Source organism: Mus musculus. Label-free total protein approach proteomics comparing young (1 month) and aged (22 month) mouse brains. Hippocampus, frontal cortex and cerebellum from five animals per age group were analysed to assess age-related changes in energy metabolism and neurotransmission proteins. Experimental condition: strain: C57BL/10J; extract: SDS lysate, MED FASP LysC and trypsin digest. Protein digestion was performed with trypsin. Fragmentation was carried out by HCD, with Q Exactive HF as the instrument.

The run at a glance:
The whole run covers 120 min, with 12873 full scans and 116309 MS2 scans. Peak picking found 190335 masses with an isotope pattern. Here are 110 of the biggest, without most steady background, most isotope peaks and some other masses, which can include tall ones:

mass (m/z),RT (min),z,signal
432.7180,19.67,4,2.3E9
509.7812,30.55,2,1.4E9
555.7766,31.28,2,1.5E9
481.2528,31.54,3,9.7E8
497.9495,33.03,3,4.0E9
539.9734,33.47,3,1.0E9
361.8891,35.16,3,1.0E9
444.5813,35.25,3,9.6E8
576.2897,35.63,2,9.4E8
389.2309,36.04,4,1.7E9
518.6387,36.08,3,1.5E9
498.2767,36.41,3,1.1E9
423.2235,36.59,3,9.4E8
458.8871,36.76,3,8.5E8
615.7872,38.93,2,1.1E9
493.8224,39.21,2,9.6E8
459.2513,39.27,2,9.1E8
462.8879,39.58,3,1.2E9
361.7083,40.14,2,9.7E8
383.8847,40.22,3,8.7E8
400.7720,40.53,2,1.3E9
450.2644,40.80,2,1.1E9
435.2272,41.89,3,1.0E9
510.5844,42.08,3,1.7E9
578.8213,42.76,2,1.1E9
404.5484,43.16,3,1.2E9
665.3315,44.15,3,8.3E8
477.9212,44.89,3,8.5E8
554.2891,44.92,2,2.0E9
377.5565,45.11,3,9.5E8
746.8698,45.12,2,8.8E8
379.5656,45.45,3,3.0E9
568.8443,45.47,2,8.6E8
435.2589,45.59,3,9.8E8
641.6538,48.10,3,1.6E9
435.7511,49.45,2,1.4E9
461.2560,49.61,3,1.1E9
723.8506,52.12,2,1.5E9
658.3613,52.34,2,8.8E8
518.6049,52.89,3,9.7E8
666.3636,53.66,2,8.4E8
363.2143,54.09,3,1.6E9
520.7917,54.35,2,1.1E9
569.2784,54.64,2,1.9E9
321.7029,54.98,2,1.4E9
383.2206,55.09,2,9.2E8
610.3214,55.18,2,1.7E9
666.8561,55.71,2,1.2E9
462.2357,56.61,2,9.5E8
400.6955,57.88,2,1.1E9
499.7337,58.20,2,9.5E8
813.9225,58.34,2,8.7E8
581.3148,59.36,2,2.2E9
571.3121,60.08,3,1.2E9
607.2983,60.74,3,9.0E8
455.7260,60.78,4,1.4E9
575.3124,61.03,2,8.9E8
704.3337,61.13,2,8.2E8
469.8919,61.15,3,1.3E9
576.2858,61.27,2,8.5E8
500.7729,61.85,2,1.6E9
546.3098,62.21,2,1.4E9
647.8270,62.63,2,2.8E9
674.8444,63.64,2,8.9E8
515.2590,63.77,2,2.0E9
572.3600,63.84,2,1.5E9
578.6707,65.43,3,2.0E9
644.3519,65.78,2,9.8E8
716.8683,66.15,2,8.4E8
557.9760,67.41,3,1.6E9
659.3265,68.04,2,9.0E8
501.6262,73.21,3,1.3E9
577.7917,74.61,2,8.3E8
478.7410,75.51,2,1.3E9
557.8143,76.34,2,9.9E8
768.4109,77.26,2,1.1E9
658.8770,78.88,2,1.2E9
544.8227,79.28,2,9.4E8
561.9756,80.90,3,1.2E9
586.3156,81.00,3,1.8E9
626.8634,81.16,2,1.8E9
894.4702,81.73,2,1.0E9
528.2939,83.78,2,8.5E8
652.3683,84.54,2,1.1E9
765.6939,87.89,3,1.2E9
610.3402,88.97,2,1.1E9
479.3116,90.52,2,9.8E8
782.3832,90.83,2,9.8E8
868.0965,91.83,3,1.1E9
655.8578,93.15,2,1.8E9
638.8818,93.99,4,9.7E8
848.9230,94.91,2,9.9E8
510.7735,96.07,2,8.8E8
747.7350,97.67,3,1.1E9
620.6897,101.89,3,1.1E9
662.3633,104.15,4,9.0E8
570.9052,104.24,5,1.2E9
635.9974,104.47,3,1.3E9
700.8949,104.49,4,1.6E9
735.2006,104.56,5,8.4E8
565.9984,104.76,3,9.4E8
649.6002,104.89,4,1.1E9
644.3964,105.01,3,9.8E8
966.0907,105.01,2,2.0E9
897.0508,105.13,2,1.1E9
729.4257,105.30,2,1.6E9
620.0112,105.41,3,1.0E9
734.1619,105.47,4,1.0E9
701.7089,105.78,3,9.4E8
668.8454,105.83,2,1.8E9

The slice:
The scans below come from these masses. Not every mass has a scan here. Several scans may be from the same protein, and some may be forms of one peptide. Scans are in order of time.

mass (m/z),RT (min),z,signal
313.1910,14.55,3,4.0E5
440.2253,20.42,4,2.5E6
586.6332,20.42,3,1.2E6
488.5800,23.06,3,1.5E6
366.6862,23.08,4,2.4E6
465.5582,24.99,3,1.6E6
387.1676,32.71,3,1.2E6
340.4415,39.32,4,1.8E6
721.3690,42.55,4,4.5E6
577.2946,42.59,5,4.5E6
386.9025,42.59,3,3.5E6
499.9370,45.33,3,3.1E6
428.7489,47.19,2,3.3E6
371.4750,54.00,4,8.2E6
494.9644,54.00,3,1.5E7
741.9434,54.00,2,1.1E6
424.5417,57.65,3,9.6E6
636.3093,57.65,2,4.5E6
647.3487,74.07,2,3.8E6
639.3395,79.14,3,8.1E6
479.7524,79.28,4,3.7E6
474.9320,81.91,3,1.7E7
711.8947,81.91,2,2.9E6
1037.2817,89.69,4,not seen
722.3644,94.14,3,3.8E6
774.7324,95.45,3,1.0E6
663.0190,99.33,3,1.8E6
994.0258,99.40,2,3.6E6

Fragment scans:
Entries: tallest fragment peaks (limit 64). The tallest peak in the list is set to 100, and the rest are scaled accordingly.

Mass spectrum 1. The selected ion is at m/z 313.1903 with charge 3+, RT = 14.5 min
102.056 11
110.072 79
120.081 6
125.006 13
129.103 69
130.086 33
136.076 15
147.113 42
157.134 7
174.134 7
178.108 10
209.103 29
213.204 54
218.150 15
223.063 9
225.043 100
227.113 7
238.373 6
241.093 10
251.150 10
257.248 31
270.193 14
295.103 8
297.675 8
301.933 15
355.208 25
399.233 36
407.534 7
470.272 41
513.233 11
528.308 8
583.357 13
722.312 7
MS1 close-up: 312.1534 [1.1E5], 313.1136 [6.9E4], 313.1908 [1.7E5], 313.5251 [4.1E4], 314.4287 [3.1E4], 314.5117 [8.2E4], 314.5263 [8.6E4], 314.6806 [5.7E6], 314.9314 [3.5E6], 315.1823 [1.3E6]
Assignments: 147.113: y1 +K; 218.150: y2 +A; 355.208: y3 +H; 178.108: y3(2+); 270.193: b2 +RI; 399.233: b3 +E; 470.272: b4 +A; 583.357: b5 +L; 129.103: y1-H2O; 130.086: y1-NH3; 209.103: internal-HA; 251.150: internal-LH; 102.056: Imm-E; 110.072: Imm-H
Best match: RIEALHAK (99%)

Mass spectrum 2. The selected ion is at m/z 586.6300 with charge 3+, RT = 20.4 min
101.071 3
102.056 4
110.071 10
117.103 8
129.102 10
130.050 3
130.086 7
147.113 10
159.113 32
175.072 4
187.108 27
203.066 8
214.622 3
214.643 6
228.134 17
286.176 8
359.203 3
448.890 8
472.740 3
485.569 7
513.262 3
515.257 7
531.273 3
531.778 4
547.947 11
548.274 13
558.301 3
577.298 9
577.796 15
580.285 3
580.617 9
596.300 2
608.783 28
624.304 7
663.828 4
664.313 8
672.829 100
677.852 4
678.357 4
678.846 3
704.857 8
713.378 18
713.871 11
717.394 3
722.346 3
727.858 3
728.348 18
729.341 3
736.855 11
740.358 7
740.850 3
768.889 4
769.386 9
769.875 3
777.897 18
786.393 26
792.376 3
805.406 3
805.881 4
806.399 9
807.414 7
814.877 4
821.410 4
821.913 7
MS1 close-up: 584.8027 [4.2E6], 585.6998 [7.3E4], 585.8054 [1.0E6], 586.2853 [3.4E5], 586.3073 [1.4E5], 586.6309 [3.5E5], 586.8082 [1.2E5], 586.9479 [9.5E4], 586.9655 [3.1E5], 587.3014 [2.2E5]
Assignments: 147.113: y1 +K; 717.394: y5; 359.203: y5(2+); 531.273: y9(2+); 624.304: y11(2+) +GE; 672.829: y12(2+) +P; 736.855: y13(2+) +Q; 786.393: y14(2+) +V; 187.108: b2 +SV; 286.176: b3 +V; 663.828: b13(2+); 728.348: b14(2+) +E; 806.399: b15(2+) +R; 129.102: y1-H2O; 130.086: y1-NH3; 664.313: y12-NH3(2+); 727.858: y13-H2O(2+); 159.113: a2; 228.134: internal-VQ; 101.071: Imm-Q; 102.056: Imm-E
Best match: SVVQPGEGTADERERK (99%)

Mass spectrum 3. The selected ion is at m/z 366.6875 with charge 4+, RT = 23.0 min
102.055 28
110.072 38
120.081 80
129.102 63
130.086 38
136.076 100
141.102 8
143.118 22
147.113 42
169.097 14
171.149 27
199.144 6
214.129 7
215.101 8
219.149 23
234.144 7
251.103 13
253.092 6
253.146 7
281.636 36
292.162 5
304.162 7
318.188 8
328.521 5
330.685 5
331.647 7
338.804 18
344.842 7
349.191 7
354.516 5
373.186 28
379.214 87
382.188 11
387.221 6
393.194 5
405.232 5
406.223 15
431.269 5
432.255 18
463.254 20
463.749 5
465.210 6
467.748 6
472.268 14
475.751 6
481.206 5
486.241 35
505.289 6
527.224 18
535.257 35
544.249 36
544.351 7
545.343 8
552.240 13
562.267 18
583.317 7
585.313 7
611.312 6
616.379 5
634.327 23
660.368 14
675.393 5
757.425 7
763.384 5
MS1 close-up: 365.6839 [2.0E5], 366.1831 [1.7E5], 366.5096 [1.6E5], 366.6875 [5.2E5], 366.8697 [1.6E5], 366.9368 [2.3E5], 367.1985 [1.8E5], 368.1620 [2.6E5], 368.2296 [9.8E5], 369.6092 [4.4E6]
Assignments: 147.113: y1 +K; 545.343: y4 +RLE; 660.368: y5 +D; 330.685: y5(2+); 757.425: y6 +P; 379.214: y6(2+); 253.146: y6(3+); 214.129: b2 +GR; 544.249: b5 +SQD; 129.102: y1-H2O; 130.086: y1-NH3; 527.224: b5-NH3; 611.312: internal-PDRLE; 102.055: Imm-E; 136.076: Imm-Y
Best match: GRSQDYPDRLEK (99%)

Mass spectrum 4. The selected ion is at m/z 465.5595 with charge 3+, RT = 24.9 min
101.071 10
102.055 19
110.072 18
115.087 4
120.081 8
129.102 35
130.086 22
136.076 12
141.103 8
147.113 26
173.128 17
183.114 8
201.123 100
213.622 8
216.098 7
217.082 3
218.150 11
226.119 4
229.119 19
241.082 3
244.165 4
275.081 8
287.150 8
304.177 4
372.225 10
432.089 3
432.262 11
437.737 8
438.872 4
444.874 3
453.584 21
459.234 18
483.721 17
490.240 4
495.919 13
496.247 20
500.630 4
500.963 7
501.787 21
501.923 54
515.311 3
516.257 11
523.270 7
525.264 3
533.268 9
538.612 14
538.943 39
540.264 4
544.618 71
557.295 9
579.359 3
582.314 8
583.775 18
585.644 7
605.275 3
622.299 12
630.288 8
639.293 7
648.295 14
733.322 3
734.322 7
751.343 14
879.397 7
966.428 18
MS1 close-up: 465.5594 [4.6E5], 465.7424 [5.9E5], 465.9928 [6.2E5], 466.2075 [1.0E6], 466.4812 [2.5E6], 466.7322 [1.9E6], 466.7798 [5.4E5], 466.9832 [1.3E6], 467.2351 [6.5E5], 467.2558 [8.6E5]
Assignments: 147.113: y1 +K; 622.299: y5; 751.343: y6 +E; 879.397: y7 +Q; 966.428: y8 +S; 483.721: y8(2+); 540.264: y9(2+) +L; 583.775: y10(2+) +S; 648.295: y11(2+) +E; 229.119: b2 +VE; 516.257: b5 +SLS; 129.102: y1-H2O; 130.086: y1-NH3; 605.275: y5-NH3; 733.322: y6-H2O; 734.322: y6-NH3; 639.293: y11-H2O(2+); 201.123: a2; 101.071: Imm-Q; 102.055: Imm-E
Best match: VESLSQESERCK (99%)

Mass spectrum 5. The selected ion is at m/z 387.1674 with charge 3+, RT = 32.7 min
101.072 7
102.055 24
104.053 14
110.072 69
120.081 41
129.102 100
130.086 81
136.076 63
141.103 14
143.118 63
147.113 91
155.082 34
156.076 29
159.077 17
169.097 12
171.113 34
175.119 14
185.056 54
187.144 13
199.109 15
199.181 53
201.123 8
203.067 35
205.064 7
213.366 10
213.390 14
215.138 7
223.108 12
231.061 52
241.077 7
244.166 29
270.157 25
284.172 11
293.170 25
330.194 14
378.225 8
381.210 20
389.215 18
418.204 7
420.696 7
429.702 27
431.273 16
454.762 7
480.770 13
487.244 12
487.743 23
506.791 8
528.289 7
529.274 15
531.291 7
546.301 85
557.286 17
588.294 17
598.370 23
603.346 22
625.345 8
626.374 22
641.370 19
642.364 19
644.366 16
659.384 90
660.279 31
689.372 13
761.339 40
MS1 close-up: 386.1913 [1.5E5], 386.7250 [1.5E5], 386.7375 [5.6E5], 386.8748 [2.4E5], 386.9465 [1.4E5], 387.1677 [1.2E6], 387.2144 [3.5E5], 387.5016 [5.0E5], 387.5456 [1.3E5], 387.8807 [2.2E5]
Assignments: 147.113: y1 +K; 284.172: y2 +H; 557.286: y5 +GIC; 761.339: y7 +TC; 429.702: y8(2+) +P; 231.061: b2 +DD; 129.102: y1-H2O; 130.086: y1-NH3; 420.696: y8-H2O(2+); 203.067: a2; 110.072: Imm-H
Best match: DDAPTCGICHK (99%)

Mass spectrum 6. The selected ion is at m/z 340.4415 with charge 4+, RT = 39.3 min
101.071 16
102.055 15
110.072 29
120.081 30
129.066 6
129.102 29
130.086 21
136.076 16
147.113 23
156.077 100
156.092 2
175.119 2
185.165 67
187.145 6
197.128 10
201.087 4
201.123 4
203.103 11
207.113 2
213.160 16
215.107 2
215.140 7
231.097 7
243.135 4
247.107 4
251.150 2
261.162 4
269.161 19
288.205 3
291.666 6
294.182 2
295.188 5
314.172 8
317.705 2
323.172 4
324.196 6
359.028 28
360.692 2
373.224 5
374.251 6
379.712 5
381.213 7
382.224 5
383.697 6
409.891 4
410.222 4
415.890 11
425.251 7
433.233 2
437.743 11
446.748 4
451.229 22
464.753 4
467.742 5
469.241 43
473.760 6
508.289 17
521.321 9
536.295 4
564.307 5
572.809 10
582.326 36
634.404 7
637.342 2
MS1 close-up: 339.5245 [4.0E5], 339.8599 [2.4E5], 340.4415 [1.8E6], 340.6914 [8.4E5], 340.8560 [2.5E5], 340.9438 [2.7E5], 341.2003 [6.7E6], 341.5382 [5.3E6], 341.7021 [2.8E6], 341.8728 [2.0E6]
Assignments: 147.113: y1 +K; 294.182: y2 +F; 381.213: y3 +S; 508.289: y8(2+); 572.809: y9(2+) +E; 415.890: y10(3+) +T; 215.140: b2 +LT; 129.102: y1-H2O; 130.086: y1-NH3; 197.128: b2-H2O; 187.145: a2; 536.295: internal-EIRH; 102.055: Imm-E; 110.072: Imm-H; 120.081: Imm-F
Best match: LTEIRHEVSFK (99%)

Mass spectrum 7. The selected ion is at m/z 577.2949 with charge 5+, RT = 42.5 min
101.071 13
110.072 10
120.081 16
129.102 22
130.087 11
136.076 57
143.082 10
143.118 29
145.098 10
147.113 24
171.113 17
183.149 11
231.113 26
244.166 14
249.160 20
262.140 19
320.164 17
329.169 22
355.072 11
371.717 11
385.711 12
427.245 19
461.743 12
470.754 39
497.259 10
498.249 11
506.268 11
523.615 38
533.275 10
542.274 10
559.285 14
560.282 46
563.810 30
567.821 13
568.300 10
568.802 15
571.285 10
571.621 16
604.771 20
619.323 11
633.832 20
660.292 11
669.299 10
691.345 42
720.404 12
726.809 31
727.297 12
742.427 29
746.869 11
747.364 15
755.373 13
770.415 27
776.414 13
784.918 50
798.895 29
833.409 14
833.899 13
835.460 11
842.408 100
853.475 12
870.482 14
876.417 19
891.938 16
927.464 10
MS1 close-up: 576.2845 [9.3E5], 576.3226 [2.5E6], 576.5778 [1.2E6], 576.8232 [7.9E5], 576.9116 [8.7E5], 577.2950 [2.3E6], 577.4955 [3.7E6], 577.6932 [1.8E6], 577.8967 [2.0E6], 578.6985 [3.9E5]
Assignments: 147.113: y1 +K; 742.427: y6; 371.717: y6(2+); 870.482: y8 +GA; 633.832: y12(2+); 691.345: y13(2+) +D; 755.373: y14(2+) +Q; 798.895: y15(2+) +S; 842.408: y16(2+) +S; 891.938: y17(2+) +V; 927.464: y18(2+) +A; 560.282: b5; 329.169: b6(2+) +P; 770.415: b7 +L; 385.711: b7(2+); 129.102: y1-H2O; 130.087: y1-NH3; 746.869: y14-NH3(2+); 833.409: y16-H2O(2+); 833.899: y16-NH3(2+); 542.274: b5-H2O; 320.164: b6-H2O(2+); 470.754: b9-H2O(2+); 506.268: b10-H2O(2+); 143.082: internal-AA; 143.118: internal-AV-CO; 171.113: internal-AV; 101.071: Imm-Q; 110.072: Imm-H; 747.364: y14-NH3(2+)+i
Best match: SRSQTPLSTAAVSSQDTASHGAPLDRNK (90%)

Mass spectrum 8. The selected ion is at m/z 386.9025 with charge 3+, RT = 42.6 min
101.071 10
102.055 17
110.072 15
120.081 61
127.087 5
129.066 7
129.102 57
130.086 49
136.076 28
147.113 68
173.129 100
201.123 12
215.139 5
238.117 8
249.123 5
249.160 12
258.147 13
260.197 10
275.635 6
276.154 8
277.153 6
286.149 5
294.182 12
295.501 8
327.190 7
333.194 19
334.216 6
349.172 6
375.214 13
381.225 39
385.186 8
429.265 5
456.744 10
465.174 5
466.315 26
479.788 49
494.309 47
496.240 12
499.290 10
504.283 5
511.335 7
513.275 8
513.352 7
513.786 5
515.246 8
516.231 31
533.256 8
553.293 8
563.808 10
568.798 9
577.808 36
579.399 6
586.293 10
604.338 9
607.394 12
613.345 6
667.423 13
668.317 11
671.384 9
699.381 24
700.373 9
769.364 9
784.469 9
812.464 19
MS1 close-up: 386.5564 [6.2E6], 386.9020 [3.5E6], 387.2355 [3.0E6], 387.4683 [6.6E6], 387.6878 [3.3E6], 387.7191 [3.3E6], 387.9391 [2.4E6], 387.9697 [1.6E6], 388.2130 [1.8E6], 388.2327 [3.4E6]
Assignments: -
Best match: none found

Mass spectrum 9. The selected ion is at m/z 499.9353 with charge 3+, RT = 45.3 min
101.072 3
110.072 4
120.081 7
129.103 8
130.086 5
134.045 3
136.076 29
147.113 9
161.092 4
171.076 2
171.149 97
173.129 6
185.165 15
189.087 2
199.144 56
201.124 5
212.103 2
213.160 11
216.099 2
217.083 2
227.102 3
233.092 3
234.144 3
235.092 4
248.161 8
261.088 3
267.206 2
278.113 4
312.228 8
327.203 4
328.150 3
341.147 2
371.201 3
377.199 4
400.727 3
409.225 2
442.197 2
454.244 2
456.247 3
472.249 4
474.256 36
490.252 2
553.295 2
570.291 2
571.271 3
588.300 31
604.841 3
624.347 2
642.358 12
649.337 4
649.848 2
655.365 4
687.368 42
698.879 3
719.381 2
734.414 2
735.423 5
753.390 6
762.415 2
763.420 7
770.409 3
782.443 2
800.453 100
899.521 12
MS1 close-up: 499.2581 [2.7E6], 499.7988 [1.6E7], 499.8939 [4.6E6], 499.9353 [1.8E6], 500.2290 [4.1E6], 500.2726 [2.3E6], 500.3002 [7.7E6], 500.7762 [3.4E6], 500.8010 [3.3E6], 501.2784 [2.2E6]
Assignments: 147.113: y1 +K; 604.841: y10(2+); 655.365: y11(2+) +T; 698.879: y12(2+) +S; 189.087: b2 +TS; 490.252: b5 +TTV; 129.103: y1-H2O; 130.086: y1-NH3; 171.076: b2-H2O; 472.249: b5-H2O; 161.092: a2; 120.081: Imm-F
Best match: TSTTVRTTEINFK (90%)
Probable co-eluting peptide: VVIVNPETK (2+, m/z 499.80): 199.144: b2; 248.161: y2; 312.228: b3; 474.256: y4; 588.300: y5; 687.368: y6; 800.453: y7; 899.521: y8

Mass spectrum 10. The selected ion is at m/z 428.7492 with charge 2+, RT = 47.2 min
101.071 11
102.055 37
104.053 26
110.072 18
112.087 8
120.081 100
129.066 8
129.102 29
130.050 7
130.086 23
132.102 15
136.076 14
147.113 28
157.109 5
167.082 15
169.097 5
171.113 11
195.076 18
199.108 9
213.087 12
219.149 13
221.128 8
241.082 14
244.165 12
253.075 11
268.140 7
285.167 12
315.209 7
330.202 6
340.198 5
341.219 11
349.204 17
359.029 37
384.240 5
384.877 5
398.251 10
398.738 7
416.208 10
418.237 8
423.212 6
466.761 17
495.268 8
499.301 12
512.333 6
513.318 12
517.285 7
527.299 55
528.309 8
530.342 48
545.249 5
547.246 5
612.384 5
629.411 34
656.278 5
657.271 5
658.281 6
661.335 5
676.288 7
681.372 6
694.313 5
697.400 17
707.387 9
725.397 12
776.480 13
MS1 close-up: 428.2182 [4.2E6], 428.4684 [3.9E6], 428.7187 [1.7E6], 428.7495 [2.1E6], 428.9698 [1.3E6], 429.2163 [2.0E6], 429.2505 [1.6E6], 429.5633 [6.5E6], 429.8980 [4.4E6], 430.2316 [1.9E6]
Assignments: 132.102: y1 +L; 330.202: y3 +PT; 285.167: b2 +RQ; 398.251: b3 +L; 527.299: b4 +E; 725.397: b6 +PT; 268.140: b2-NH3; 707.387: b6-H2O; 499.301: a4; 697.400: a6; 101.071: Imm-Q; 102.055: Imm-E; 112.087: Imm-R-NH3
Best match: RQLEPTL (90%)

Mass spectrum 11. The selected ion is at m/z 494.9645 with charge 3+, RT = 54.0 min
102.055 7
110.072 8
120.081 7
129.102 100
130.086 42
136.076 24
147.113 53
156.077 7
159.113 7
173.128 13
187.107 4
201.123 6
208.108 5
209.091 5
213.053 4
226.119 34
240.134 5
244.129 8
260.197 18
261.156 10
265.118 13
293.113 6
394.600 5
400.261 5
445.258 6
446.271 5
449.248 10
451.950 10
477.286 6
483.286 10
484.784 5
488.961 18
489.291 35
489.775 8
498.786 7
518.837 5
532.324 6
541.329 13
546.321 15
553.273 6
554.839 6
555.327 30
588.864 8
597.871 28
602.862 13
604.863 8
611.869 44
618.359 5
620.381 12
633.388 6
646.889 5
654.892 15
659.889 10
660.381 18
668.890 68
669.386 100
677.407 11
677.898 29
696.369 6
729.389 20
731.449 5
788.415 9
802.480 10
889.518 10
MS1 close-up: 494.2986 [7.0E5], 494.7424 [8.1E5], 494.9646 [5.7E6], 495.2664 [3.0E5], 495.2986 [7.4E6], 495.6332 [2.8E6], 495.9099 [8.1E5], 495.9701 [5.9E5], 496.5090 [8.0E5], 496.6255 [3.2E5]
Assignments: 147.113: y1 +K; 261.156: y2 +N; 400.261: y7(2+); 394.600: y10(3+) +RLI; 451.950: y12(3+) +GD; 449.248: b8(2+); 498.786: b9(2+) +V; 555.327: b10(2+) +I; 611.869: b11(2+) +L; 668.890: b12(2+) +N; 129.102: y1-H2O; 130.086: y1-NH3; 244.129: y2-NH3; 553.273: b5-H2O; 489.775: b9-H2O(2+); 546.321: b10-H2O(2+); 602.862: b11-H2O(2+); 659.889: b12-H2O(2+); 660.381: b12-NH3(2+); 102.055: a1; 488.961: precursor-H2O(3+); 489.291: precursor-NH3(3+); 669.386: b12(2+)+i
Best match: EGDRLIGRVILNK (99%)

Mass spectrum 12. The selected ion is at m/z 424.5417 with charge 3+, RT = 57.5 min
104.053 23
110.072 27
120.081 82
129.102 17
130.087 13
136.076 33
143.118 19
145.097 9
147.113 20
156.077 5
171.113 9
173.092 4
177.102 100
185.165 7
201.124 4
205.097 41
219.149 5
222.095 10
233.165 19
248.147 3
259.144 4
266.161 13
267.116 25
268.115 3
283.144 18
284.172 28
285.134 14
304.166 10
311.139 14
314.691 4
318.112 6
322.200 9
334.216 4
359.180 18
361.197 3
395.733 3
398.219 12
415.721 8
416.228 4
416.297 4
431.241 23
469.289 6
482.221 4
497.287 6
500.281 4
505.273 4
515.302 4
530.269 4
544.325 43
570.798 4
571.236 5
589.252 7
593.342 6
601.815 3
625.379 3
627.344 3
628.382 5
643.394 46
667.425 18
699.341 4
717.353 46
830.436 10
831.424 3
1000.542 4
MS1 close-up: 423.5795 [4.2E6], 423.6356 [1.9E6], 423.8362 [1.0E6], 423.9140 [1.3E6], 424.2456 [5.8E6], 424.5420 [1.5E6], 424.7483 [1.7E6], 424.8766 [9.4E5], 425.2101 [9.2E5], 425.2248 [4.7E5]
Assignments: 147.113: y1 +K; 505.273: y4 +RSD; 717.353: y6 +PD; 359.180: y6(2+); 830.436: y7 +L; 415.721: y7(2+); 129.102: y1-H2O; 130.087: y1-NH3; 699.341: y6-H2O; 267.116: a2; 104.053: Imm-M; 120.081: Imm-F; 136.076: Imm-Y
Best match: MYFLPDRSDK (99%)
Probable co-eluting peptide: GFVLFHK (2+, m/z 424.25): 205.097: b2; 284.172: y2; 304.166: b3; 431.241: y3; 544.325: y4; 643.394: y5

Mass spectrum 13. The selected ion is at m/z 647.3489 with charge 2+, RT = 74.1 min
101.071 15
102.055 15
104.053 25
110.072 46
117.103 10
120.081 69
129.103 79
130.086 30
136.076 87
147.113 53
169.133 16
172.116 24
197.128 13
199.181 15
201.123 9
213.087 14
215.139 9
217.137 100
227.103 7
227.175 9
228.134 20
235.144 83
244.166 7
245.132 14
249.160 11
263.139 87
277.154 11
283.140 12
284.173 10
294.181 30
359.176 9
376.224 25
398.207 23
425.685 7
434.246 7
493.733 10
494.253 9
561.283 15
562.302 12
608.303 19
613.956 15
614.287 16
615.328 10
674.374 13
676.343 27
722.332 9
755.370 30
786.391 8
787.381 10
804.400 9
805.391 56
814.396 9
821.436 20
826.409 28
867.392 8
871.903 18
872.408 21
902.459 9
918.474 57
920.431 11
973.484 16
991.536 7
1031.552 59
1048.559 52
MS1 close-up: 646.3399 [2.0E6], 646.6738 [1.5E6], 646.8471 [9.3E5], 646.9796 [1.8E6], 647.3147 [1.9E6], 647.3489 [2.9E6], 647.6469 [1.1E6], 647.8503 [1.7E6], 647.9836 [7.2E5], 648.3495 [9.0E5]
Assignments: 147.113: y1 +K; 434.246: y4 +CIA; 562.302: y6 +GA; 676.343: y7 +N; 805.391: y8 +E; 918.474: y9 +L; 1031.552: y10 +L; 263.139: b2 +VY; 376.224: b3 +L; 129.103: y1-H2O; 130.086: y1-NH3; 201.123: y2-NH3; 787.381: y8-H2O; 245.132: b2-H2O; 235.144: a2; 359.176: internal-ACIA; 102.055: Imm-E; 136.076: Imm-Y
Best match: VYLLENGACIAK (99%)
Probable co-eluting peptide: VPDGKPENEFAFNAEFK (3+, m/z 646.98): 197.128: b2; 294.181: y2; 608.303: y5; 755.370: y6; 826.409: y7; 973.484: y8

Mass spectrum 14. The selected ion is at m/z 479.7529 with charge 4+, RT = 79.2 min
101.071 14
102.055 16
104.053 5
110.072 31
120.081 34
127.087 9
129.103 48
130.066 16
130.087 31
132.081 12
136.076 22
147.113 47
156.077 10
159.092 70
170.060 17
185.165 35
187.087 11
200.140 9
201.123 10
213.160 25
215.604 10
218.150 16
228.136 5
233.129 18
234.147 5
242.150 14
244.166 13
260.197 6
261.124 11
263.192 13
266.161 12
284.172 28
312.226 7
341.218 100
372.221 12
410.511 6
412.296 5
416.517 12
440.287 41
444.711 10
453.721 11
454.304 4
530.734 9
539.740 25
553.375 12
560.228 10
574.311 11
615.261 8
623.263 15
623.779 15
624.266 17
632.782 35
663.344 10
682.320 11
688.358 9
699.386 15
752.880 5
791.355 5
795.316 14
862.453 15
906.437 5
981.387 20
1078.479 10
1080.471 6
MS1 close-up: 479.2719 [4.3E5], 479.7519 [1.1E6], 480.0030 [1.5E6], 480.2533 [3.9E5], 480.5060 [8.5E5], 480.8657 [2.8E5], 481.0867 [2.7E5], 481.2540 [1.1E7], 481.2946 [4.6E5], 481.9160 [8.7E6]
Assignments: 147.113: y1 +K; 284.172: y2 +H; 906.437: y7; 453.721: y7(2+); 1078.479: y9 +GD; 539.740: y9(2+); 632.782: y10(2+) +W; 682.320: y11(2+) +V; 213.160: b2 +VL; 341.218: b3 +Q; 440.287: b4 +V; 553.375: b5 +I; 129.103: y1-H2O; 130.087: y1-NH3; 266.161: y2-H2O; 444.711: y7-H2O(2+); 530.734: y9-H2O(2+); 623.779: y10-H2O(2+); 624.266: y10-NH3(2+); 185.165: a2; 412.296: a4; 200.140: internal-QV-CO; 228.136: internal-QV; 242.150: internal-LQ; 312.226: internal-VIV; 454.304: internal-LQVI; 101.071: Imm-Q; 104.053: Imm-M; 110.072: Imm-H; 136.076: Imm-Y; 159.092: Imm-W
Best match: VLQVIVWGDYGRMDHK (99%)

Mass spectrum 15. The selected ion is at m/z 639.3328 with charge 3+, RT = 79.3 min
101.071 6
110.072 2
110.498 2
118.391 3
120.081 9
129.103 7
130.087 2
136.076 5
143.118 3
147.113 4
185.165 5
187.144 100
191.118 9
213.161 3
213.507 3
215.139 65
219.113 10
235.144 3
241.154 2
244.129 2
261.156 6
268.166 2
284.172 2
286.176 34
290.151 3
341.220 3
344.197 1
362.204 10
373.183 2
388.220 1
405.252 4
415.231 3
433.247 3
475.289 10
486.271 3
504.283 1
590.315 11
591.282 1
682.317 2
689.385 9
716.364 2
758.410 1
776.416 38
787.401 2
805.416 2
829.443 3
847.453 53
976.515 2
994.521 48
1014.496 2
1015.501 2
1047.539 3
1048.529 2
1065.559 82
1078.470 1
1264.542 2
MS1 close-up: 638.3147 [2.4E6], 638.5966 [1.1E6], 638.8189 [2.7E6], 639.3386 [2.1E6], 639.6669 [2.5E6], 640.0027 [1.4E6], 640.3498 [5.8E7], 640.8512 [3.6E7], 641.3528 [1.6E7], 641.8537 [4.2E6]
Same neutral mass as scan 14, at another charge and at about the same time. Recurring here: scan 14's b2, b3, y1, y2, y9 and y11(2+).
Assignments: 147.113: y1 +K; 284.172: y2 +H; 1078.470: y9; 1264.542: y10 +W; 682.317: y11(2+) +V; 213.161: b2 +VL; 341.220: b3 +Q; 129.103: y1-H2O; 130.087: y1-NH3; 185.165: a2; 101.071: Imm-Q; 110.072: Imm-H; 136.076: Imm-Y
Best match: VLQVIVWGDYGRMDHK (90%)

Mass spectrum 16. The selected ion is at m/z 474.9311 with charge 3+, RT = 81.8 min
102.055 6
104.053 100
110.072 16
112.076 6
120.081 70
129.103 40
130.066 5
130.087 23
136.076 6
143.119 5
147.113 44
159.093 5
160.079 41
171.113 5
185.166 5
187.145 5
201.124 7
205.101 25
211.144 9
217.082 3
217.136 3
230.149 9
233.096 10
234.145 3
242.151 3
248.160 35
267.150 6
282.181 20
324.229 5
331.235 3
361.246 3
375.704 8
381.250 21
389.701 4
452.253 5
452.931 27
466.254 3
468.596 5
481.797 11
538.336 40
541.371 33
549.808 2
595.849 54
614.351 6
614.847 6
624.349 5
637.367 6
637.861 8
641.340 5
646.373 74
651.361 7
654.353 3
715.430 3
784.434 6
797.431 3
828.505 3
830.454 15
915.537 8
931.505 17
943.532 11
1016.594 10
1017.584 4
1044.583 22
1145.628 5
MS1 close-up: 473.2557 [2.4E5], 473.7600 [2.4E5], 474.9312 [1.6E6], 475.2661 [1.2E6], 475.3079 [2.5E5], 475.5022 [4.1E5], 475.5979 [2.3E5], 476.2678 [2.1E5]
Assignments: 147.113: y1 +K; 248.160: y2 +T; 361.246: y3 +I; 481.797: y9(2+); 538.336: y10(2+) +L; 595.849: y11(2+) +D; 646.373: y12(2+) +T; 233.096: b2 +MT; 129.103: y1-H2O; 130.087: y1-NH3; 230.149: y2-H2O; 637.367: y12-H2O(2+); 637.861: y12-NH3(2+); 205.101: a2; 143.119: internal-LG-CO; 171.113: internal-LG; 217.082: internal-TD; 242.151: internal-LGA; 104.053: Imm-M; 120.081: Imm-F
Best match: MTDLGRLGAFITK (99%)

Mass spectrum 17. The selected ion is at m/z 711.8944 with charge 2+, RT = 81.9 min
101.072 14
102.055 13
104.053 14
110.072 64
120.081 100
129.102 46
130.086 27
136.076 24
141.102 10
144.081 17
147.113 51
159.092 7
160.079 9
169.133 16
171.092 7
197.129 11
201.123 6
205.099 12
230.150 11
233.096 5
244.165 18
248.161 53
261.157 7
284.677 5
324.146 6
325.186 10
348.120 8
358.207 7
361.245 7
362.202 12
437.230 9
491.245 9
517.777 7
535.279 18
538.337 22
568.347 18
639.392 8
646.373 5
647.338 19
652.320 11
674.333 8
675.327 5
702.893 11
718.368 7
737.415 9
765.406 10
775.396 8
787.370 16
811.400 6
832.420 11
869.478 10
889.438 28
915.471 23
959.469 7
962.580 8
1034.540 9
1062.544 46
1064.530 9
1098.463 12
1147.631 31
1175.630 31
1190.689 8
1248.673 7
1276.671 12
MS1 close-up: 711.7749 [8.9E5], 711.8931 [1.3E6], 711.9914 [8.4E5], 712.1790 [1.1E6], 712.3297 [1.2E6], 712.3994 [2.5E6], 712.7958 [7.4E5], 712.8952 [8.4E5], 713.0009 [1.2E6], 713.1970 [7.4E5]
Same neutral mass as scan 16, at another charge and at about the same time. Recurring here: that scan's b2, y1, y2, y3, y10(2+) and y12(2+).
Assignments: 147.113: y1 +K; 248.161: y2 +T; 361.245: y3 +I; 962.580: y9; 538.337: y10(2+) +L; 1190.689: y11 +D; 646.373: y12(2+) +T; 233.096: b2 +MT; 348.120: b3 +D; 674.333: b6 +LGR; 915.471: b9 +LGA; 1062.544: b10 +F; 1175.630: b11 +I; 1276.671: b12 +T; 129.102: y1-H2O; 130.086: y1-NH3; 230.150: y2-H2O; 205.099: a2; 1034.540: a10; 1147.631: a11; 1248.673: a12; 702.893: precursor-H2O(2+); 104.053: Imm-M; 120.081: Imm-F
Best match: MTDLGRLGAFITK (99%)

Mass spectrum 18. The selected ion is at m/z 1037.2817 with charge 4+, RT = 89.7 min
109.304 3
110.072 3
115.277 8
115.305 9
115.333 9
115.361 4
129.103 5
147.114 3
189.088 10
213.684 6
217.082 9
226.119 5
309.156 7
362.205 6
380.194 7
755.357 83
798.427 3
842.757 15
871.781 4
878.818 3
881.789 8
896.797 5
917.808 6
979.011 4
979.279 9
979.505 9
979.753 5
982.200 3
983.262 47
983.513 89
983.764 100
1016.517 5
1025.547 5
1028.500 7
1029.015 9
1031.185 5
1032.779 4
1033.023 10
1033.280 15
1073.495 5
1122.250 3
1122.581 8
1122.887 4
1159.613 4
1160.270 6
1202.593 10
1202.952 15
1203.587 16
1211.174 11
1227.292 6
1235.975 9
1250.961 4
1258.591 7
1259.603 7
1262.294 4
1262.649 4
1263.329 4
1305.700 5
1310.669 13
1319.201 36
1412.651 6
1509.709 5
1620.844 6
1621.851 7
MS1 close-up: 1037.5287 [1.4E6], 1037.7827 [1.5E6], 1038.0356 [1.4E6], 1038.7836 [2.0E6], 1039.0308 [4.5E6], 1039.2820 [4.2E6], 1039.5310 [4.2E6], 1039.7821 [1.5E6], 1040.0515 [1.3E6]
Assignments: 147.114: y1 +K; 362.205: y3 +SQ; 1073.495: y10; 1412.651: y13 +PLE; 1509.709: y14 +P; 755.357: y14(2+); 842.757: y23(3+); 1159.613: y32(3+); 1310.669: y36(3+); 983.262: y36(4+); 217.082: b2 +SE; 1620.844: b15; 1319.201: b24(2+); 982.200: b27(3+) +PPL; 1262.294: b35(3+); 129.103: y1-H2O; 189.088: a2; 1032.779: precursor-H2O(4+); 1033.023: precursor-NH3(4+); 110.072: Imm-H; 983.513: y36(4+)+i; 983.764: y36(4+)+2i; 1033.280: precursor-NH3(4+)+i; 1621.851: b15+i
Best match: SEPQVEIIVSRPIGDIPRIPESSHPPLESSSSSFESQK (60%) or none of these (40%)

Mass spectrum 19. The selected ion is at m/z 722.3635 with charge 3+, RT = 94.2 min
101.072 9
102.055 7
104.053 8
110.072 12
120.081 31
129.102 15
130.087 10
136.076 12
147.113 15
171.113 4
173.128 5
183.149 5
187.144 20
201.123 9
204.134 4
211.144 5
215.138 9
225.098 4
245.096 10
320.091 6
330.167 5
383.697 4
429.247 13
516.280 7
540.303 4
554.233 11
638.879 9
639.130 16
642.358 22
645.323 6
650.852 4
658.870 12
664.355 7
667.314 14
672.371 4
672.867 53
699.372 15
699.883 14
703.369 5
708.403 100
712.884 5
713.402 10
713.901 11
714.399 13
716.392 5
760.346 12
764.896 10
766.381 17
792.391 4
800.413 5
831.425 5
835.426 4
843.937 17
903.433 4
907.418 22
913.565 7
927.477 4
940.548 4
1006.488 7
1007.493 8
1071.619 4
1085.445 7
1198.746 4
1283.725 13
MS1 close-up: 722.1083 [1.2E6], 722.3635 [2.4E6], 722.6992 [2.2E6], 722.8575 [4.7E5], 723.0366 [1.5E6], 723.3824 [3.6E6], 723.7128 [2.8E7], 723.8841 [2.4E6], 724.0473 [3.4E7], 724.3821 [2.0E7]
Assignments: 147.113: y1 +K; 204.134: y2 +G; 429.247: y4 +PQ; 516.280: y5 +S; 645.323: y6 +E; 760.346: y7 +D; 907.418: y8 +F; 1006.488: y9 +V; 215.138: b2 +TL; 330.167: b3 +D; 540.303: b5 +PL; 703.369: b6 +Y; 831.425: b7 +Q; 129.102: y1-H2O; 130.087: y1-NH3; 187.144: a2; 101.072: Imm-Q; 102.055: Imm-E; 120.081: Imm-F; 136.076: Imm-Y; 1007.493: y9+i
Best match: TLDPLYQQSLVFDESPQGK (99%)

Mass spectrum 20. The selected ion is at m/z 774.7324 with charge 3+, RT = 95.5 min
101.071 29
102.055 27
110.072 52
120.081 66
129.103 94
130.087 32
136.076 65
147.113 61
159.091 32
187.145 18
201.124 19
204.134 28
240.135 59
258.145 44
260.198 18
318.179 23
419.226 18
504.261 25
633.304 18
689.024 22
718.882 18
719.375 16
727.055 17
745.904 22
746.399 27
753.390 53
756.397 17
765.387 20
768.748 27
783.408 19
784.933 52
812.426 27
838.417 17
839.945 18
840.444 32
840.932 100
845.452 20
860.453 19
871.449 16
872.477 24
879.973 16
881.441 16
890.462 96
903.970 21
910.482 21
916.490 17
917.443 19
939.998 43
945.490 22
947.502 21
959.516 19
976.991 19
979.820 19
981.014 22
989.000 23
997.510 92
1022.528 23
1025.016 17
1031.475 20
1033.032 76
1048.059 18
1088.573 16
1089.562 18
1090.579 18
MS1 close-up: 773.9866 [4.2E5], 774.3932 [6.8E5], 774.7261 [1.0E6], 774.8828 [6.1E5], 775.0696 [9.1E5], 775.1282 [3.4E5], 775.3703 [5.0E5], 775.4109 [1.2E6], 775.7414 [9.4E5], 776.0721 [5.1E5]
Assignments: 147.113: y1 +K; 204.134: y2 +G; 318.179: y3 +N; 504.261: y4 +W; 633.304: y5 +E; 845.452: y7 +VL; 812.426: y14(2+); 840.932: y15(2+) +G; 890.462: y16(2+) +V; 939.998: y17(2+) +V; 997.510: y18(2+) +D; 1033.032: y19(2+) +A; 689.024: y19(3+); 1089.562: y20(2+) +L; 258.145: b3 +GSL; 129.103: y1-H2O; 130.087: y1-NH3; 881.441: y16-H2O(2+); 989.000: y18-NH3(2+); 240.135: b3-H2O; 1088.573: b11-NH3; 201.124: internal-SL; 102.055: Imm-E; 110.072: Imm-H; 159.091: Imm-W
Best match: GSLADVVGHLRAGDEVLEWNGK (99%)

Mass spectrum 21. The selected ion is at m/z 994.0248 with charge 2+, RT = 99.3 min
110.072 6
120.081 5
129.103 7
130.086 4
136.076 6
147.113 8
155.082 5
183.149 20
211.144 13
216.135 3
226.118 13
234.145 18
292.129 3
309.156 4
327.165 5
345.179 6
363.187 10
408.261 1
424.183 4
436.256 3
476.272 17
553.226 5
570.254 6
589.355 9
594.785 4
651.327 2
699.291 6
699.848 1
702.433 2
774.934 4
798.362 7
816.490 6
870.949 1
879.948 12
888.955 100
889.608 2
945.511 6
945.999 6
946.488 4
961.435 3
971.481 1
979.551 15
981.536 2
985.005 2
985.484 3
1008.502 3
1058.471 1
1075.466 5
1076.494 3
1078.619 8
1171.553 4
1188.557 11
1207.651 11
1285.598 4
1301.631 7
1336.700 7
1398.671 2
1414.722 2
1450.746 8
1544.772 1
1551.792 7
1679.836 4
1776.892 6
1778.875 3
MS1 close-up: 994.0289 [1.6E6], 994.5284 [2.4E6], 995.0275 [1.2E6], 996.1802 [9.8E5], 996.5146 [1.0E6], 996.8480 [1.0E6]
Assignments: 147.113: y1 +K; 234.145: y2 +S; 363.187: y3 +E; 476.272: y4 +L; 589.355: y5 +I; 702.433: y6 +I; 816.490: y7 +N; 979.551: y8 +Y; 1078.619: y9 +V; 1207.651: y10 +E; 1336.700: y11 +E; 1450.746: y12 +N; 1551.792: y13 +T; 1679.836: y15 +GA; 1776.892: y16 +P; 888.955: y16(2+); 945.511: y17(2+) +L; 211.144: b2 +PL; 436.256: b5 +PGA; 1008.502: b10; 1171.553: b11 +Y; 1285.598: b12 +N; 1398.671: b13 +I; 129.103: y1-H2O; 130.086: y1-NH3; 216.135: y2-H2O; 345.179: y3-H2O; 879.948: y16-H2O(2+); 183.149: a2; 408.261: a5; 985.005: precursor-H2O(2+); 155.082: internal-PG; 226.118: internal-PGA; 327.165: internal-PGAT; 570.254: internal-PGATNE; 136.076: Imm-Y
Best match: PLPGATNEEVYNIILESK (99%)

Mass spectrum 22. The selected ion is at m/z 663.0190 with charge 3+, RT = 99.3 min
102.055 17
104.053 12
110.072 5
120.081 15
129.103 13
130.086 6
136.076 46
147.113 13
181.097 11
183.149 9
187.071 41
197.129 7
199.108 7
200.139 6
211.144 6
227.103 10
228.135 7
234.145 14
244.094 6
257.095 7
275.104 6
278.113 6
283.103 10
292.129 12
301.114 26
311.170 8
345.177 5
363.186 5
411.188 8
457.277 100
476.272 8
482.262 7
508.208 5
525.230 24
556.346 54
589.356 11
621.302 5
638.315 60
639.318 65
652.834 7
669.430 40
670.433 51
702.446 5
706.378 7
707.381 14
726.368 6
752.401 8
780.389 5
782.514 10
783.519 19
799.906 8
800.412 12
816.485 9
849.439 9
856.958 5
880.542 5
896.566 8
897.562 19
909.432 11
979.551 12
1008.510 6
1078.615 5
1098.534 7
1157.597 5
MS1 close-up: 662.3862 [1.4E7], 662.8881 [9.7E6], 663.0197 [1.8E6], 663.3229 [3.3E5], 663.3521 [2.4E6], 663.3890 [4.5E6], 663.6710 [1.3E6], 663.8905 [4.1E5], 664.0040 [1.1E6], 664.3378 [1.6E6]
Same neutral mass as scan 21, at another charge and at about the same time. Recurring here: scan 21's y2, y3, y4, y5, y6, y7, y8 and y9.
Assignments: 147.113: y1 +K; 234.145: y2 +S; 363.186: y3 +E; 476.272: y4 +L; 589.356: y5 +I; 702.446: y6 +I; 816.485: y7 +N; 979.551: y8 +Y; 1078.615: y9 +V; 211.144: b2 +PL; 780.389: b8; 909.432: b9 +E; 1008.510: b10 +V; 129.103: y1-H2O; 130.086: y1-NH3; 345.177: y3-H2O; 183.149: a2; 102.055: Imm-E; 136.076: Imm-Y
Best match: PLPGATNEEVYNIILESK (99%)

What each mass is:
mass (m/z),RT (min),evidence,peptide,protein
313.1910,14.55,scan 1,RIEALHAK,Chmp7
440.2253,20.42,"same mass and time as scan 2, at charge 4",SVVQPGEGTADERERK,Rims1
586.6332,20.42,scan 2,SVVQPGEGTADERERK,Rims1
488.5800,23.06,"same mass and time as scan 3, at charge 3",GRSQDYPDRLEK,Rims1
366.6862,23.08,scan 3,GRSQDYPDRLEK,Rims1
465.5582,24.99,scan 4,VESLSQESERCK,Chmp7
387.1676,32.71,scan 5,DDAPTCGICHK,Rims1
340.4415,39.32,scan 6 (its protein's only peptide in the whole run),LTEIRHEVSFK,Zmym2 (rests on one peptide)
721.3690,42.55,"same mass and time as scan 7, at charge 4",SRSQTPLSTAAVSSQDTASHGAPLDRNK,Rims1
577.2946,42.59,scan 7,SRSQTPLSTAAVSSQDTASHGAPLDRNK,Rims1
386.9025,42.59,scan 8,unassigned,-
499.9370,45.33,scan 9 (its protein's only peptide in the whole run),TSTTVRTTEINFK,Crabp1 (or a close relative) (rests on one peptide)
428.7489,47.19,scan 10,RQLEPTL,Chmp7
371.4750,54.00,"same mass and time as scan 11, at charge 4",EGDRLIGRVILNK,Rims1
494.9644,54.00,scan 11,EGDRLIGRVILNK,Rims1
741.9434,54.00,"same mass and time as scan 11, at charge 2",EGDRLIGRVILNK,Rims1
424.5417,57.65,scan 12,MYFLPDRSDK,Rims1
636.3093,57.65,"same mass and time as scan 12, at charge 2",MYFLPDRSDK,Rims1
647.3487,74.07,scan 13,VYLLENGACIAK,Rims1
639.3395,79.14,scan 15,VLQVIVWGDYGRMDHK,Rims1 (or a close relative)
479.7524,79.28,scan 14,VLQVIVWGDYGRMDHK,Rims1 (or a close relative)
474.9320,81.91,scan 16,MTDLGRLGAFITK,Rims1
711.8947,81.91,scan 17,MTDLGRLGAFITK,Rims1
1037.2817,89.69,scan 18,SEPQVEIIVSRPIGDIPRIPESSHPPLESSSSSFESQK (uncertain),"Rims1, if the peptide is right"
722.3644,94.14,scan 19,TLDPLYQQSLVFDESPQGK,Rims1
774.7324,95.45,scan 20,GSLADVVGHLRAGDEVLEWNGK,Rims1
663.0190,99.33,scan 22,PLPGATNEEVYNIILESK,Rims1
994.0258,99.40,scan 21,PLPGATNEEVYNIILESK,Rims1

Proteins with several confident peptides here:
- Scans 1, 4 and 10: 3 peptides of Charged multivesicular body protein 7 (Chmp7, Q8R1T1). These scans cover residues 255-266, 294-301 and 445-451 of its 451 residues.
- Scans 2, 3, 5, 7, 11, 12, 13, 14, 15, 16, 17, 19, 20, 21 and 22: 12 peptides of Regulating synaptic membrane exocytosis protein 1 (Rims1, Q99NE5). These scans cover residues 134-144, 239-266, 318-333, 344-355, 427-439, 460-472, 476-515, 619-628, 1350-1361 and 1370-1404 of its 1463 residues. 1 of the peptides could also come from a close relative. Scan 18 may belong here too.